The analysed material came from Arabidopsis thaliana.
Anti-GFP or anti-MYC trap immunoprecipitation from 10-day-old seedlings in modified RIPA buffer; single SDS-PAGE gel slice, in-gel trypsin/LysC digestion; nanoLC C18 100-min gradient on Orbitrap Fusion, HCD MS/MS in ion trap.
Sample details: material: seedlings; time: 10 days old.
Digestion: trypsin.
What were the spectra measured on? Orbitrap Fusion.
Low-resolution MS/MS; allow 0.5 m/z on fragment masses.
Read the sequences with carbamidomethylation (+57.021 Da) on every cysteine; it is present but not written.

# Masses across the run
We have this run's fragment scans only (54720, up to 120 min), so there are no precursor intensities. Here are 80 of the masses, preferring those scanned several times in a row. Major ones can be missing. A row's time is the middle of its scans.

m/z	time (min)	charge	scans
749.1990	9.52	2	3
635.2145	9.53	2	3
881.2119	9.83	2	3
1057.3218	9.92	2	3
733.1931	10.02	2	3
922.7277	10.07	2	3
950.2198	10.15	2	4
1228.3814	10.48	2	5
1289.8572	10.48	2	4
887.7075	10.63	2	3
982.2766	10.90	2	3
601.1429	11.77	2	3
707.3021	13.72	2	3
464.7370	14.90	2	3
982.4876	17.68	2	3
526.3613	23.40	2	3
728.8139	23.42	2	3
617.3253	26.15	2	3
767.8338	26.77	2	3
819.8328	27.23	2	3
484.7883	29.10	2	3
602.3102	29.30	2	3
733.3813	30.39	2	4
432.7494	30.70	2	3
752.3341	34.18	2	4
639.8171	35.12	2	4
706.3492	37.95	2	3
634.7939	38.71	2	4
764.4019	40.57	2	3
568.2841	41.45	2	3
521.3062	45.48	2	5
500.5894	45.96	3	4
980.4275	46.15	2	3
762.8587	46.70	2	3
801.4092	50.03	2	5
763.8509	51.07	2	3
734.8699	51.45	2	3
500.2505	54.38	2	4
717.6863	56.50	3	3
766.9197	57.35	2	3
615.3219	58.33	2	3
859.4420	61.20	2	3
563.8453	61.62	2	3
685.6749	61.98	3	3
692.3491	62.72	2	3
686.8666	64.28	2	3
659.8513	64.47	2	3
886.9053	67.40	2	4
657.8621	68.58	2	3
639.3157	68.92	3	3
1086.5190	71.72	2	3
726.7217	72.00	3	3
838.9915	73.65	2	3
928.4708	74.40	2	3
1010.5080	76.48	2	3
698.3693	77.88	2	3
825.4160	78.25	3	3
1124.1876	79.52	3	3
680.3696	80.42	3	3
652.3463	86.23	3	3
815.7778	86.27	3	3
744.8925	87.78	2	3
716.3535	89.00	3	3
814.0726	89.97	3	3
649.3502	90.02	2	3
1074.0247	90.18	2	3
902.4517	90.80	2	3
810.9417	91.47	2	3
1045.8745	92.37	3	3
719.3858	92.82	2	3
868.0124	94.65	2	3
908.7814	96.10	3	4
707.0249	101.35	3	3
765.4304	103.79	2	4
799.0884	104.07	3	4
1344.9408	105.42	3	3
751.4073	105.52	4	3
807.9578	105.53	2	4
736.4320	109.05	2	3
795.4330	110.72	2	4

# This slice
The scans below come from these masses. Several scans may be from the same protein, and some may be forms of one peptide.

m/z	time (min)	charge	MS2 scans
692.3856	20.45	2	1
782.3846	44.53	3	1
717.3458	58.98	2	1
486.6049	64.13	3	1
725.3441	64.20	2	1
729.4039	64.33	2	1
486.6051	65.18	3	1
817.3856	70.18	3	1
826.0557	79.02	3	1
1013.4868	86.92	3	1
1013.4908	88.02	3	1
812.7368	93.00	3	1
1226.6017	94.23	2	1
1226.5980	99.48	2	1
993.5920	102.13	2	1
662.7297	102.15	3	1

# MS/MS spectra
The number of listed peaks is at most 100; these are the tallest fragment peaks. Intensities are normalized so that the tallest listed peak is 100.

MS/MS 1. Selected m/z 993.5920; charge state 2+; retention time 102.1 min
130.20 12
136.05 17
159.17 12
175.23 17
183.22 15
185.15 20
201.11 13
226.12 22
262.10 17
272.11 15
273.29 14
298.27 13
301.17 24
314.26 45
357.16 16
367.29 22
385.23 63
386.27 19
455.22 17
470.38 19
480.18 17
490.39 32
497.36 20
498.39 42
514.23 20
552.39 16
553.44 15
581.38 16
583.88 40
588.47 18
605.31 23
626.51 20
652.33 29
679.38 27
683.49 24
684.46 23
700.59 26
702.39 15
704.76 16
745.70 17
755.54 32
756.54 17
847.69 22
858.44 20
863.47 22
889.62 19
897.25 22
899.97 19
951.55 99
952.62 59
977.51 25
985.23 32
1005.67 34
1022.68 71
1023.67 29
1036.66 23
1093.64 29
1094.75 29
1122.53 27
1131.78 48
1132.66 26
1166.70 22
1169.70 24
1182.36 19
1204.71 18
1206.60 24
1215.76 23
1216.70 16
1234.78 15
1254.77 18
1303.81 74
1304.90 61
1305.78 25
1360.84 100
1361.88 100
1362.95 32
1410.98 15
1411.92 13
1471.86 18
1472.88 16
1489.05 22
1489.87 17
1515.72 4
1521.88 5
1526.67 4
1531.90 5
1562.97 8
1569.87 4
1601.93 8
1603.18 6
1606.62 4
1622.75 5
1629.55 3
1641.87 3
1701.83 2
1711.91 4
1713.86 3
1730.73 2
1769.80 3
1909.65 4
Identified fragments: -
Candidate sequences: unknown

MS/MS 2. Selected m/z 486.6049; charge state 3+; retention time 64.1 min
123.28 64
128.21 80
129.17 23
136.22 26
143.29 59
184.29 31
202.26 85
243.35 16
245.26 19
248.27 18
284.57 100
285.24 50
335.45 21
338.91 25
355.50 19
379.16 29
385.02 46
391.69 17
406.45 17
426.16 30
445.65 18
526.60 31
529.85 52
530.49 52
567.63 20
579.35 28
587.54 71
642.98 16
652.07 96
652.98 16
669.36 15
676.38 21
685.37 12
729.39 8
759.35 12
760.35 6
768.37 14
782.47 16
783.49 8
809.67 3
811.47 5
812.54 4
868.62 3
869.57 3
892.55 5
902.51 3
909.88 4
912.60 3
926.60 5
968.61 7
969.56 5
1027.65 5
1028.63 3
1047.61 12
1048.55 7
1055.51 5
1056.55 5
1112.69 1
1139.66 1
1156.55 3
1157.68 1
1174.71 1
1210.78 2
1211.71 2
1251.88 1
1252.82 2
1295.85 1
Identified fragments: 248.27 [y2]; 579.35 [y5]; 676.38 [y6]; 338.91 [y6++]; 529.85 [y9++]; 587.54 [y10++]; 652.07 [y11++]; 285.24 [b2]; 143.29 [b2++]; 669.36 [b5]; 335.45 [b5++]; 782.47 [b6]; 391.69 [b6++]; 1047.61 [b9]; 1210.78 [b10]; 642.98 [y11-H2O++]; 128.21 [a1]; 136.22 [immonium Y]; 783.49 [b6 iso1]; 1048.55 [b9 iso1]
Candidate sequences:
1) (+42.01)-LEDLRIPPAYTK: moderate
Protein: Ribulose bisphosphate carboxylase large chain (rbcL, O03042), if the peptide is right

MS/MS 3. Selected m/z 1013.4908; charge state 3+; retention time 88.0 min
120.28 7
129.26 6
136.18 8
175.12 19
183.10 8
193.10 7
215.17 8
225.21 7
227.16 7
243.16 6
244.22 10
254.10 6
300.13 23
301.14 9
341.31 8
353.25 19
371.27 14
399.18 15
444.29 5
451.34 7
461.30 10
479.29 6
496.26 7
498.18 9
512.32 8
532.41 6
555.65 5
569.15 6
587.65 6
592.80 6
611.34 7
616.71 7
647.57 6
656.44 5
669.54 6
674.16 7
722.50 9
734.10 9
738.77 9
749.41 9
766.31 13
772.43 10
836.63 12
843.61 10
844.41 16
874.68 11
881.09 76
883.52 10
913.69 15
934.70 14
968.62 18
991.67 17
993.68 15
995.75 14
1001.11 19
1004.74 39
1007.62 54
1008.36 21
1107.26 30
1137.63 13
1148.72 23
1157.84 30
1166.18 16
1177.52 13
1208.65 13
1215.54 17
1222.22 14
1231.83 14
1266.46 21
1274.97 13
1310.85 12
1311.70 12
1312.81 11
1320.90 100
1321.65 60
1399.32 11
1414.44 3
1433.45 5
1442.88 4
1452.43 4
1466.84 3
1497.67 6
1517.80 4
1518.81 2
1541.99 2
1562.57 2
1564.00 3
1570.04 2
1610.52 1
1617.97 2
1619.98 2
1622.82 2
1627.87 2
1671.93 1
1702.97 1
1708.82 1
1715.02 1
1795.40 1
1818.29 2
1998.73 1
Identified fragments: 175.12 [y1]; 498.18 [y3]; 722.50 [y5]; 512.32 [y8++]; 1137.63 [y9]; 569.15 [y9++]; 1208.65 [y10]; 1671.93 [y15]; 836.63 [y15++]; 734.10 [y19+++]; 1166.18 [y20++]; 1215.54 [y21++]; 1320.90 [y23++]; 881.09 [y23+++]; 243.16 [b2]; 300.13 [b3]; 399.18 [b4]; 496.26 [b5]; 1008.36 [b19++]; 1311.70 [y23-H2O++]; 225.21 [b2-H2O]; 215.17 [a2]; 371.27 [a4]; 1007.62 [prec-H2O+++]; 120.28 [immonium F]; 136.18 [immonium Y]
Candidate sequences:
1) ELGVPIVMHDYLTGGFTANTSLSHYCR: high
Protein: Ribulose bisphosphate carboxylase large chain (rbcL, O03042)

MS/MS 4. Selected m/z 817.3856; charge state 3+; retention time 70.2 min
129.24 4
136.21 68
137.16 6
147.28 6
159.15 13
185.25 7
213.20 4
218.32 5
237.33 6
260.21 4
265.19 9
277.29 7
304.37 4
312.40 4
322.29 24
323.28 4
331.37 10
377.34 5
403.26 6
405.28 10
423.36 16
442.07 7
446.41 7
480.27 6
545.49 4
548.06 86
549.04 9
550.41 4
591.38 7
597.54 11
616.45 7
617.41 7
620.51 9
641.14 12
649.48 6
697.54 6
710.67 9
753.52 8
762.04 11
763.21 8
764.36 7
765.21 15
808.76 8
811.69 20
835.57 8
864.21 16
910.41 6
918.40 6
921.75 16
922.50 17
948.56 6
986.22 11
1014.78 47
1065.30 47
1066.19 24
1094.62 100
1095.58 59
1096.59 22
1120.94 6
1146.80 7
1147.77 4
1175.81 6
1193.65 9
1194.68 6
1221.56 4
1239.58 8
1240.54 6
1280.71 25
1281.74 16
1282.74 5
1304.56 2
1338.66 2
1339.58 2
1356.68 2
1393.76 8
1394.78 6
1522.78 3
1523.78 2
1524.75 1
Identified fragments: 147.28 [y1]; 218.32 [y2]; 331.37 [y3]; 446.41 [y4]; 545.49 [y5]; 616.45 [y6]; 753.52 [y7]; 377.34 [y7++]; 1094.62 [y10]; 548.06 [y10++]; 1193.65 [y11]; 597.54 [y11++]; 1280.71 [y12]; 641.14 [y12++]; 1393.76 [y13]; 697.54 [y13++]; 1522.78 [y14]; 762.04 [y14++]; 835.57 [y15++]; 864.21 [y16++]; 921.75 [y17++]; 986.22 [y18++]; 1014.78 [y19++]; 1065.30 [y20++]; 710.67 [y20+++]; 1146.80 [y21++]; 159.15 [b2]; 322.29 [b3]; 423.36 [b4]; 480.27 [b5]; 1356.68 [b13]; 129.24 [y1-H2O]; 405.28 [b4-H2O]; 591.38 [b6-H2O]; 910.41 [b9-H2O]; 1239.58 [b12-H2O]; 620.51 [b12-H2O++]; 1338.66 [b13-H2O]; 811.69 [prec-H2O+++]; 136.21 [immonium Y]; 1095.58 [y10 iso1]; 1194.68 [y11 iso1]; 1240.54 [b12-H2O iso1]; 1281.74 [y12 iso1]; 1394.78 [y13 iso1]; 1523.78 [y14 iso1]
Candidate sequences:
1) TGYTGEDGFEISVPDEHAVDLAK: very high
Protein: Aminomethyltransferase, mitochondrial (GDCST, O65396)

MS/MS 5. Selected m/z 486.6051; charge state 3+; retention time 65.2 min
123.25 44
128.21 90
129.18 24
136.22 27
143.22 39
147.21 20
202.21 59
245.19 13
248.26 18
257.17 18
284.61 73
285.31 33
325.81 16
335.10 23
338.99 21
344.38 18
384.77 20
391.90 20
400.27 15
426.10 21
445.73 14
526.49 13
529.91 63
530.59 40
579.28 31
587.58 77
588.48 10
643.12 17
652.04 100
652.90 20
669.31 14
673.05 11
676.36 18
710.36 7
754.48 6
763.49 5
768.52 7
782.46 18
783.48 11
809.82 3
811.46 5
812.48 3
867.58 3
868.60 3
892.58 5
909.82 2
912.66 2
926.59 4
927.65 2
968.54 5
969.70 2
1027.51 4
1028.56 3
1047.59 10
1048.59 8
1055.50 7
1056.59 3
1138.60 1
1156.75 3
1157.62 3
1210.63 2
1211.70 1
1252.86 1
Identified fragments: 147.21 [y1]; 248.26 [y2]; 579.28 [y5]; 676.36 [y6]; 338.99 [y6++]; 529.91 [y9++]; 587.58 [y10++]; 652.04 [y11++]; 285.31 [b2]; 143.22 [b2++]; 400.27 [b3]; 669.31 [b5]; 335.10 [b5++]; 782.46 [b6]; 391.90 [b6++]; 1047.59 [b9]; 1210.63 [b10]; 1156.75 [y10-NH3]; 643.12 [y11-H2O++]; 128.21 [a1]; 257.17 [a2 or b4++]; 136.22 [immonium Y]; 783.48 [b6 iso1]; 1048.59 [b9 iso1]; 1211.70 [b10 iso1]
Candidate sequences:
1) (+42.01)-LEDLRIPPAYTK: high
Protein: Ribulose bisphosphate carboxylase large chain (rbcL, O03042)

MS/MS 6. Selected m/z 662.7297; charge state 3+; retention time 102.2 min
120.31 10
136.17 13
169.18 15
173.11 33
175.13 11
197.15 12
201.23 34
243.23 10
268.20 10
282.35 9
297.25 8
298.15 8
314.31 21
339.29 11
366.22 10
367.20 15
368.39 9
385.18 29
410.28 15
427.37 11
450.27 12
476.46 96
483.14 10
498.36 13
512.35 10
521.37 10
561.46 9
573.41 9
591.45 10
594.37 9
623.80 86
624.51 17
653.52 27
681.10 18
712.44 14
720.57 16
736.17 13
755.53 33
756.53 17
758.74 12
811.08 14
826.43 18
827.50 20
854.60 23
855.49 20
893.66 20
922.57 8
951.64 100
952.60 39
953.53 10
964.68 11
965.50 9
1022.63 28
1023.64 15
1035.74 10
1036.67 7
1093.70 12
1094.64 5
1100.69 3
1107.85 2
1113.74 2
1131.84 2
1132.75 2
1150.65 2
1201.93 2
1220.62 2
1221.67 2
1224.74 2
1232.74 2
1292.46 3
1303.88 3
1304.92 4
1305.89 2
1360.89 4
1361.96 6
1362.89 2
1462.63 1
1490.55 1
Identified fragments: -
Candidate sequences: no reliable match

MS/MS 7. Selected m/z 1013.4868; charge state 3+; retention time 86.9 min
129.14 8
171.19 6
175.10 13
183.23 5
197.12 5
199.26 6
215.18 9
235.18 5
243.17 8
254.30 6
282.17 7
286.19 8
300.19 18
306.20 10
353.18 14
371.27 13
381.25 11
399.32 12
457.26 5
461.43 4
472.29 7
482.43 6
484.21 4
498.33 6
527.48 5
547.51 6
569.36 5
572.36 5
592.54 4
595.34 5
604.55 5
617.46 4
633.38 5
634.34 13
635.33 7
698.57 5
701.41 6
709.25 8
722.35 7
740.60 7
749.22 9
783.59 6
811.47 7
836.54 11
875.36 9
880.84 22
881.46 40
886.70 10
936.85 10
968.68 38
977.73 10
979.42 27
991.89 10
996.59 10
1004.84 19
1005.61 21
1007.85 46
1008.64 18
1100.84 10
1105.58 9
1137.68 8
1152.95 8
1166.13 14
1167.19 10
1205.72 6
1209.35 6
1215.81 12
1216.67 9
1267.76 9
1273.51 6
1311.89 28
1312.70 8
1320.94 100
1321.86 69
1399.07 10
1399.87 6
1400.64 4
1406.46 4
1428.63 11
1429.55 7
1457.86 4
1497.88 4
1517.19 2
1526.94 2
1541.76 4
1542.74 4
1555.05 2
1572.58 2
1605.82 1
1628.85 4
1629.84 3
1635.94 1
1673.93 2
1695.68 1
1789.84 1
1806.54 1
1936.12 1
Identified fragments: -
Candidate sequences: no confident match

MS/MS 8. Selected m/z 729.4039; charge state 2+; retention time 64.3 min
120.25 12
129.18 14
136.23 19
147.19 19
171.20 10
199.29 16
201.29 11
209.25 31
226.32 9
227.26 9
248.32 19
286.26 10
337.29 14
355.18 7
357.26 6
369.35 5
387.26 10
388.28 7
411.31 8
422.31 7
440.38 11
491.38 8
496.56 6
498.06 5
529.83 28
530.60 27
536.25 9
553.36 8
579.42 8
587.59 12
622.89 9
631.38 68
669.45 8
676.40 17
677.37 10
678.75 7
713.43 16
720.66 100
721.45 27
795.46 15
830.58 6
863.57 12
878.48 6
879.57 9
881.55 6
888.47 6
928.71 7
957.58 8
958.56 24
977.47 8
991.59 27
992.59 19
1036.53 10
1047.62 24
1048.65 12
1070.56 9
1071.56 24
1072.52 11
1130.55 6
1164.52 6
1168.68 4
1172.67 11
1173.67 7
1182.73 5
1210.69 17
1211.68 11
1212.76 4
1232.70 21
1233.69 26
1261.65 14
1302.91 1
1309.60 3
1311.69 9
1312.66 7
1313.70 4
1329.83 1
Same neutral mass as scan 5, in a different charge state. Shared peaks include that scan's b9, b10, y1, y2, y5, y6, y9++ and y10++.
Identified fragments: 147.19 [y1]; 248.32 [y2]; 411.31 [y3]; 579.42 [y5]; 676.40 [y6]; 529.83 [y9++]; 587.59 [y10++]; 669.45 [b5]; 879.57 [b7]; 440.38 [b7++]; 1047.62 [b9]; 1210.69 [b10]; 1311.69 [b11]; 129.18 [y1-H2O]; 958.56 [b8-H2O]; 1182.73 [a10]; 720.66 [prec-H2O++]; 136.23 [immonium Y]; 1048.65 [b9 iso1]; 1211.68 [b10 iso1]; 1312.66 [b11 iso1]
Candidate sequences:
1) (+42.01)-LEDLRIPPAYTK: moderate
Protein: Ribulose bisphosphate carboxylase large chain (rbcL, O03042), if the peptide is right

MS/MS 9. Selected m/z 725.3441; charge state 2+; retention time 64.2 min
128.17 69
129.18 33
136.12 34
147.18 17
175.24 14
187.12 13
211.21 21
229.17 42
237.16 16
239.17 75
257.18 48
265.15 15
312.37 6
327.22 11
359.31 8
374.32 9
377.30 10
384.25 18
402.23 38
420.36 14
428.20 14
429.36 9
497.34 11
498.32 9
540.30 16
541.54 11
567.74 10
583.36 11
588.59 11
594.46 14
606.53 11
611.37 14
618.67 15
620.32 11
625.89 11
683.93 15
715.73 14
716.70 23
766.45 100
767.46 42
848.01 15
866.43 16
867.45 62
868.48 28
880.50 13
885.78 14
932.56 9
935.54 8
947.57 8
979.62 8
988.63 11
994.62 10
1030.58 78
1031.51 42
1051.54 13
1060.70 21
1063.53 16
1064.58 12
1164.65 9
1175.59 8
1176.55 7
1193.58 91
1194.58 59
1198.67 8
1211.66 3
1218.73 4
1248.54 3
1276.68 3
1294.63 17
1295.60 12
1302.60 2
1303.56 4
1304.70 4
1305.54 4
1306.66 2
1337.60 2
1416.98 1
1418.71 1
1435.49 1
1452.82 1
Identified fragments: 147.18 [y1]; 377.30 [y3]; 540.30 [y4]; 766.45 [y6]; 867.45 [y7]; 1030.58 [y8]; 1193.58 [y9]; 1294.63 [y10]; 257.18 [b2]; 420.36 [b3]; 583.36 [b4]; 1303.56 [b10]; 359.31 [y3-H2O]; 1175.59 [y9-H2O]; 1276.68 [y10-H2O]; 239.17 [b2-H2O]; 402.23 [b3-H2O]; 128.17 [a1]; 229.17 [a2]; 716.70 [prec-H2O++]; 136.12 [immonium Y]; 767.46 [y6 iso1]; 868.48 [y7 iso1]; 1031.51 [y8 iso1]; 1194.58 [y9 iso1]; 1295.60 [y10 iso1]
Candidate sequences:
1) (+42.01)-LTYYTPEYETK: high
Protein: Ribulose bisphosphate carboxylase large chain (rbcL, O03042)

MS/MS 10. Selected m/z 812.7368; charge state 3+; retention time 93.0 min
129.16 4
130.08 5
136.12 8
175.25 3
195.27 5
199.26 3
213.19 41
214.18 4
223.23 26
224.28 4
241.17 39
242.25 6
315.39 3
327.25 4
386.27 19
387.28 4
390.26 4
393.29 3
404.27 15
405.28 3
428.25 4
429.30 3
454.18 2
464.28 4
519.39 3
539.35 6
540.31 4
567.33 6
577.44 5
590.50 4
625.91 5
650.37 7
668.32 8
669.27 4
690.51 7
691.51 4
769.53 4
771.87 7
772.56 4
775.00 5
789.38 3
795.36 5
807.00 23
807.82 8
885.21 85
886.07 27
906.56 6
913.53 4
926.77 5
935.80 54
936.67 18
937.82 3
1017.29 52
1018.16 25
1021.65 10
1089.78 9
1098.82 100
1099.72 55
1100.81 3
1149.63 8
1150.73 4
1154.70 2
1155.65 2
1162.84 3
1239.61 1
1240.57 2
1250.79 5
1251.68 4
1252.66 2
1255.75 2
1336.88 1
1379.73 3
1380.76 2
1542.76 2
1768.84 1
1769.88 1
Identified fragments: 175.25 [y1]; 393.29 [y3]; 464.28 [y4]; 577.44 [y5]; 906.56 [y8]; 1021.65 [y9]; 1149.63 [y10]; 1250.79 [y11]; 625.91 [y11++]; 1379.73 [y12]; 1542.76 [y13]; 771.87 [y13++]; 1768.84 [y15]; 885.21 [y15++]; 935.80 [y16++]; 1017.29 [y17++]; 1098.82 [y18++]; 241.17 [b2]; 404.27 [b3]; 567.33 [b4]; 668.32 [b5]; 1089.78 [y18-H2O++]; 223.23 [b2-H2O]; 386.27 [b3-H2O]; 650.37 [b5-H2O]; 213.19 [a2]; 539.35 [a4]; 807.00 [prec-H2O+++]; 136.12 [immonium Y]; 387.28 [b3-H2O iso1]; 405.28 [b3 iso1]; 669.27 [b5 iso1]; 1150.73 [y10 iso1]; 1251.68 [y11 iso1]; 1380.76 [y12 iso1]; 1769.88 [y15 iso1]
Candidate sequences:
1) (+26.02)-LTYYTPEYETKDTDILAAFR: high
Protein: Ribulose bisphosphate carboxylase large chain (rbcL, O03042)

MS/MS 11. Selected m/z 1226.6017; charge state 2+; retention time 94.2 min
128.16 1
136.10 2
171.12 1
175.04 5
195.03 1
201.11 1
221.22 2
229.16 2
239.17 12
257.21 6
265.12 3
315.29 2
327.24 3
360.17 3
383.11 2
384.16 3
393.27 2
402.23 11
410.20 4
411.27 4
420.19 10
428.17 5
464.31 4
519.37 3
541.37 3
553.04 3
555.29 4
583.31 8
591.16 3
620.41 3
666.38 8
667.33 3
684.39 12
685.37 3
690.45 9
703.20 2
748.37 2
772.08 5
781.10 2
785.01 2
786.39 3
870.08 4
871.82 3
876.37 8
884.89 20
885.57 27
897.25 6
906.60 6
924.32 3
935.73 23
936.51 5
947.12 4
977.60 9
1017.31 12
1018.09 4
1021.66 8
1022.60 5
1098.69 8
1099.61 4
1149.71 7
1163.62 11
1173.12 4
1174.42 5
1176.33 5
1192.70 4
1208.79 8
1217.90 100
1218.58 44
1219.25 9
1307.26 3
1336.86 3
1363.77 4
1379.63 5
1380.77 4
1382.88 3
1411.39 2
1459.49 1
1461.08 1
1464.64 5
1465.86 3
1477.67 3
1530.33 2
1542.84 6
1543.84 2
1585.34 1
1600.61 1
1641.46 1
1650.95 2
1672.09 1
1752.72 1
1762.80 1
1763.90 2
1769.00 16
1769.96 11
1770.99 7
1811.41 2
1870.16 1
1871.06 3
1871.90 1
Relative to scan 9, the neutral mass is about 1002.52 Da heavier. The peaks in common include scan 9's b2, b3 and b4. Shifted by that mass: that scan's y1 to 1149.71 (y10 here), y3 to 1379.63 (y12 here), y4 to 1542.84 (y13 here), y6 to 1769.00 (y15 here).
Identified fragments: 175.04 [y1]; 393.27 [y3]; 464.31 [y4]; 690.45 [y6]; 906.60 [y8]; 1021.66 [y9]; 1149.71 [y10]; 1379.63 [y12]; 1542.84 [y13]; 772.08 [y13++]; 1769.00 [y15]; 884.89 [y15++]; 935.73 [y16++]; 1017.31 [y17++]; 1098.69 [y18++]; 257.21 [b2]; 420.19 [b3]; 583.31 [b4]; 684.39 [b5]; 1762.80 [b14]; 239.17 [b2-H2O]; 402.23 [b3-H2O]; 666.38 [b5-H2O]; 128.16 [a1]; 555.29 [a4]; 1217.90 [prec-H2O++]; 1218.58 [prec-NH3++]; 136.10 [immonium Y]; 685.37 [b5 iso1]; 1022.60 [y9 iso1]; 1380.77 [y12 iso1]; 1543.84 [y13 iso1]; 1769.96 [y15 iso1]
Candidate sequences:
1) (+42.01)-LTYYTPEYETKDTDILAAFR: high
Protein: Ribulose bisphosphate carboxylase large chain (rbcL, O03042)

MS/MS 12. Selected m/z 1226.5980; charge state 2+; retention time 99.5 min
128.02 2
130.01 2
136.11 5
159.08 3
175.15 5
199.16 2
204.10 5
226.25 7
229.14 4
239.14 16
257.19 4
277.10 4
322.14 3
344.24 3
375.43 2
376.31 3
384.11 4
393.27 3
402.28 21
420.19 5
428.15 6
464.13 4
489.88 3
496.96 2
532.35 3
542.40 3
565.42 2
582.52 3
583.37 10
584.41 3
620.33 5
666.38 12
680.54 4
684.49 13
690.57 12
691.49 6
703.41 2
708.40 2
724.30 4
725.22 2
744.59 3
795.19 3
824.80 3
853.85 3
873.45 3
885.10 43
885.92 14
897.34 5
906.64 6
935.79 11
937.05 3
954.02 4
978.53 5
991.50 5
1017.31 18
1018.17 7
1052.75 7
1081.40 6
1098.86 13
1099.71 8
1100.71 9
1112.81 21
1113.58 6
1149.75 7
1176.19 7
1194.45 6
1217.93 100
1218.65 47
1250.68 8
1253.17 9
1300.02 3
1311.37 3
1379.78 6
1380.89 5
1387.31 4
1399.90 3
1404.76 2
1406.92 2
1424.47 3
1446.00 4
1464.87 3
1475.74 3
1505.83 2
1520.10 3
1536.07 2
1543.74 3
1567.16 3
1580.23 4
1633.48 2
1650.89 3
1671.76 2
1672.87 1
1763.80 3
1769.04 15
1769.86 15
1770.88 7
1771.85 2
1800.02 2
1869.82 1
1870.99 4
The same precursor as scan 11, but 5 min later. Recurring here: scan 11's y8, y10, y12, y15, y15++, y16++, y17++ and y18++.
Identified fragments: 175.15 [y1]; 393.27 [y3]; 690.57 [y6]; 906.64 [y8]; 1149.75 [y10]; 1379.78 [y12]; 1769.04 [y15]; 885.10 [y15++]; 935.79 [y16++]; 1017.31 [y17++]; 1098.86 [y18++]; 257.19 [b2]; 420.19 [b3]; 583.37 [b4]; 684.49 [b5]; 376.31 [y3-NH3]; 239.14 [b2-H2O]; 402.28 [b3-H2O]; 565.42 [b4-H2O]; 666.38 [b5-H2O]; 1217.93 [prec-H2O++]; 136.11 [immonium Y]; 584.41 [b4 iso1]; 691.49 [y6 iso1]; 1380.89 [y12 iso1]; 1769.86 [y15 iso1]
Candidate sequences:
1) (+42.01)-LTYYTPEYETKDTDILAAFR: high
Protein: Ribulose bisphosphate carboxylase large chain (rbcL, O03042)

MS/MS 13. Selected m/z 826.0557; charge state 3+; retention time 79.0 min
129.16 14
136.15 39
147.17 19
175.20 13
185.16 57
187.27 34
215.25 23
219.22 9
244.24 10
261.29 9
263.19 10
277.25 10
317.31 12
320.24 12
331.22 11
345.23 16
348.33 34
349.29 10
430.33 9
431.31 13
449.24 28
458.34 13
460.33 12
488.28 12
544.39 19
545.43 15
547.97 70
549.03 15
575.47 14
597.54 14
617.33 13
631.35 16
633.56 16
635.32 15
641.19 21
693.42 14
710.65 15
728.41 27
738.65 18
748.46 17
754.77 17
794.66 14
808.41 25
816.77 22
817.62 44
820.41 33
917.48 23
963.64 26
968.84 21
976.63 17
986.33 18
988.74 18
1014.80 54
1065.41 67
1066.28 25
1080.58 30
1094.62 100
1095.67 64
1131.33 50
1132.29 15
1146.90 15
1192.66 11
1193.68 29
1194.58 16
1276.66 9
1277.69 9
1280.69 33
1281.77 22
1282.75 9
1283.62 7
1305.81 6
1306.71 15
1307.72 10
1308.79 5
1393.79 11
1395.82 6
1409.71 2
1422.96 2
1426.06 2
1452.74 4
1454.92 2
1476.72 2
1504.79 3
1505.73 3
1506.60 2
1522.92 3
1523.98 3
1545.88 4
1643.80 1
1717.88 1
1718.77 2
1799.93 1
Against scan 4, the neutral mass is about 26.01 Da heavier. Recurring here: that scan's y12++, y13, y14, y18++, y19++, y20++, y20+++ and y21++. Shifted by that mass: scan 4's b2 to 185.16, b3 to 348.33, b4 to 449.24.
Identified fragments: 147.17 [y1]; 331.22 [y3]; 545.43 [y5]; 1094.62 [y10]; 547.97 [y10++]; 1193.68 [y11]; 597.54 [y11++]; 1280.69 [y12]; 641.19 [y12++]; 1393.79 [y13]; 1522.92 [y14]; 986.33 [y18++]; 1014.80 [y19++]; 1065.41 [y20++]; 710.65 [y20+++]; 1146.90 [y21++]; 185.16 [b2]; 348.33 [b3]; 449.24 [b4]; 635.32 [b6]; 1283.62 [b12]; 129.16 [y1-H2O]; 1504.79 [y14-H2O]; 1505.73 [y14-NH3]; 431.31 [b4-H2O]; 488.28 [b5-H2O]; 617.33 [b6-H2O]; 633.56 [b12-H2O++]; 320.24 [a3]; 820.41 [prec-H2O+++]; 136.15 [immonium Y]; 1095.67 [y10 iso1]; 1194.58 [y11 iso1]; 1281.77 [y12 iso1]; 1506.60 [y14-NH3 iso1]
Candidate sequences:
1) (+26.02)-TGYTGEDGFEISVPDEHAVDLAK: high
Protein: Aminomethyltransferase, mitochondrial (GDCST, O65396)

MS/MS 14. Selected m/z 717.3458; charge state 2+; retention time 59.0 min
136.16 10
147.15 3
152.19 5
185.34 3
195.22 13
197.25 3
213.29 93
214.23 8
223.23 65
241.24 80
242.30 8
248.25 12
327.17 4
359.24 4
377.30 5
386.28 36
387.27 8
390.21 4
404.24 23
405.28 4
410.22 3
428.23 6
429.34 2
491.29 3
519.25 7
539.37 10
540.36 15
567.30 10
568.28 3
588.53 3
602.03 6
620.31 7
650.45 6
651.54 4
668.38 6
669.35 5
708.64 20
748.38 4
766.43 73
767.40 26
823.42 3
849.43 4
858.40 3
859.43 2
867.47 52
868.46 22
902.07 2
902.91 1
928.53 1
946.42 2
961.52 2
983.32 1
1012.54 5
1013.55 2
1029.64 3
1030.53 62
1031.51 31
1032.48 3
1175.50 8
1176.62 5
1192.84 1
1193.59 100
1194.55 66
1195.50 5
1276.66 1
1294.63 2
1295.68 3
Compared with scan 10, this peptide measures about 1002.51 Da lighter. The peaks in common include that scan's b2, b3, b4 and b5. Moved by the same mass: scan 10's y10 to 147.15 (y1 here), y11 to 248.25 (y2 here), y12 to 377.30 (y3 here), y13 to 540.36 (y4 here), y15 to 766.43 (y6 here).
Identified fragments: 147.15 [y1]; 248.25 [y2]; 377.30 [y3]; 540.36 [y4]; 766.43 [y6]; 867.47 [y7]; 1030.53 [y8]; 1193.59 [y9]; 1294.63 [y10]; 241.24 [b2]; 404.24 [b3]; 567.30 [b4]; 668.38 [b5]; 359.24 [y3-H2O]; 849.43 [y7-H2O]; 1012.54 [y8-H2O]; 1175.50 [y9-H2O]; 1276.66 [y10-H2O]; 223.23 [b2-H2O]; 386.28 [b3-H2O]; 650.45 [b5-H2O]; 213.29 [a2]; 539.37 [a4]; 1029.64 [a8]; 708.64 [prec-H2O++]; 136.16 [immonium Y]; 387.27 [b3-H2O iso1]; 405.28 [b3 iso1]; 568.28 [b4 iso1]; 767.40 [y6 iso1]; 868.46 [y7 iso1]; 1031.51 [y8 iso1]; 1194.55 [y9 iso1]
Candidate sequences:
1) (+26.02)-LTYYTPEYETK: high
Protein: Ribulose bisphosphate carboxylase large chain (rbcL, O03042)

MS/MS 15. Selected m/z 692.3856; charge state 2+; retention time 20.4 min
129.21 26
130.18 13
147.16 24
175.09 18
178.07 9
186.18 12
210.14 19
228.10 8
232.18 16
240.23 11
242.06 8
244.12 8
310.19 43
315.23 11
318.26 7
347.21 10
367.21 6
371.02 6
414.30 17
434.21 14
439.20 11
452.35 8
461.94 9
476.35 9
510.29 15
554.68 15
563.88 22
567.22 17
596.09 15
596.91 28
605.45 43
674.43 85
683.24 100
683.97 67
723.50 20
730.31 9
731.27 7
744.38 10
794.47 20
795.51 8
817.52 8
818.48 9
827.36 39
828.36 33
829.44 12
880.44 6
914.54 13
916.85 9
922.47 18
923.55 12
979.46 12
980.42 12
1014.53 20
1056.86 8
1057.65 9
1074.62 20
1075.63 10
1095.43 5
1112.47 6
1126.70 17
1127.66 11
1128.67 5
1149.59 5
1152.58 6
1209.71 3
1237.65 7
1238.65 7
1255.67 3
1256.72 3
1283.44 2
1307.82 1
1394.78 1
Identified fragments: 147.16 [y1]; 310.19 [y2]; 439.20 [y3]; 567.22 [y4]; 723.50 [y6]; 794.47 [y7]; 922.47 [y8]; 461.94 [y8++]; 1126.70 [y10]; 563.88 [y10++]; 315.23 [b4]; 817.52 [b9]; 1074.62 [b11]; 1237.65 [b12]; 129.21 [y1-H2O]; 240.23 [b3-H2O]; 1057.65 [b11-NH3]; 434.21 [a5]; 1209.71 [a12]; 683.24 [prec-H2O++]; 795.51 [y7 iso1]; 923.55 [y8 iso1]; 1075.63 [b11 iso1]; 1127.66 [y10 iso1]
Candidate sequences:
1) ASVGFKAGVKEYK: very high
Protein: Ribulose bisphosphate carboxylase large chain (rbcL, O03042)

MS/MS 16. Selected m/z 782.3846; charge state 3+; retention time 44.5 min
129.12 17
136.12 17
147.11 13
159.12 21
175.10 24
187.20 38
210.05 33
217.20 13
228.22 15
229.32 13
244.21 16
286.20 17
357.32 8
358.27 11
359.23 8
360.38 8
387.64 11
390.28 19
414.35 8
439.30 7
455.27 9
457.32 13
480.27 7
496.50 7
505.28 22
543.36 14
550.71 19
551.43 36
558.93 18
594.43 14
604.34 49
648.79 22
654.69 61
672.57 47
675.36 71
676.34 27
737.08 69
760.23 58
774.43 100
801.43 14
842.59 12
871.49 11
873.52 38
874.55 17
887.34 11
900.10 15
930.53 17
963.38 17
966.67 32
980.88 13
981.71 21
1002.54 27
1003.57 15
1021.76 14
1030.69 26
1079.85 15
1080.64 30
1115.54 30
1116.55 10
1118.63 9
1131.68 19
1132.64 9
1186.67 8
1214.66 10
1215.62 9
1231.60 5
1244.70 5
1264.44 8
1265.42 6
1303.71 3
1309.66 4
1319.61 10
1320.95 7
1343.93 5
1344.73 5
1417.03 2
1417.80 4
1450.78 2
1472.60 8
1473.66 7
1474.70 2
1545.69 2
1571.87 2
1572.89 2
Identified fragments: 147.11 [y1]; 390.28 [y4]; 505.28 [y5]; 604.34 [y6]; 675.36 [y7]; 774.43 [y8]; 873.52 [y9]; 1002.54 [y10]; 1131.68 [y11]; 1545.69 [y15]; 966.67 [y18++]; 1030.69 [y19++]; 187.20 [b2]; 286.20 [b3]; 414.35 [b4]; 543.36 [b5]; 1115.54 [b10]; 1214.66 [b11]; 672.57 [b12++]; 1472.60 [b13]; 737.08 [b13++]; 1571.87 [b14]; 871.49 [b16++]; 129.12 [y1-H2O]; 1021.76 [y19-H2O++]; 159.12 [a2]; 676.34 [y7 iso1]; 874.55 [y9 iso1]; 1003.57 [y10 iso1]; 1116.55 [b10 iso1]; 1132.64 [y11 iso1]; 1215.62 [b11 iso1]; 1473.66 [b13 iso1]; 1572.89 [b14 iso1]
Candidate sequences:
1) SVVQEEKEGEVEEVVAVDGGEK: very high
Protein: Ribosomal protein L1p/L10e family (T20N10_10, Q9LXT5)

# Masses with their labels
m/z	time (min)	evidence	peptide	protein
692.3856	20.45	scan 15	ASVGFKAGVKEYK	rbcL
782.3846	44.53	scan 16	SVVQEEKEGEVEEVVAVDGGEK	Ribosomal protein L1p/L10e family (Q9LXT5)
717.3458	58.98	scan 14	(+26.02)-LTYYTPEYETK	rbcL
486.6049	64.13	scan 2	(+42.01)-LEDLRIPPAYTK (uncertain)	rbcL, if the peptide is right
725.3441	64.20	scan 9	(+42.01)-LTYYTPEYETK	rbcL
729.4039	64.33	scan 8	(+42.01)-LEDLRIPPAYTK (uncertain)	rbcL, if the peptide is right
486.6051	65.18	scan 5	(+42.01)-LEDLRIPPAYTK	rbcL
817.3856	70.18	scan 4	TGYTGEDGFEISVPDEHAVDLAK	GDCST
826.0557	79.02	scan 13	(+26.02)-TGYTGEDGFEISVPDEHAVDLAK	GDCST
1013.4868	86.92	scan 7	unknown	-
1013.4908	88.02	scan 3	ELGVPIVMHDYLTGGFTANTSLSHYCR	rbcL
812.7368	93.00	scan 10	(+26.02)-LTYYTPEYETKDTDILAAFR	rbcL
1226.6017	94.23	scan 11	(+42.01)-LTYYTPEYETKDTDILAAFR	rbcL
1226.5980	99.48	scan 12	(+42.01)-LTYYTPEYETKDTDILAAFR	rbcL
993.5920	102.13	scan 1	unknown	-
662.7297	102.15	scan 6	unknown	-

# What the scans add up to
- Scans 3, 5, 9, 10, 11, 12, 14 and 15: 5 peptides of Ribulose bisphosphate carboxylase large chain (rbcL, O03042). These scans cover residues 9-41, 135-146 and 259-285 of its 479 residues. Scans 2 and 8 may belong here too.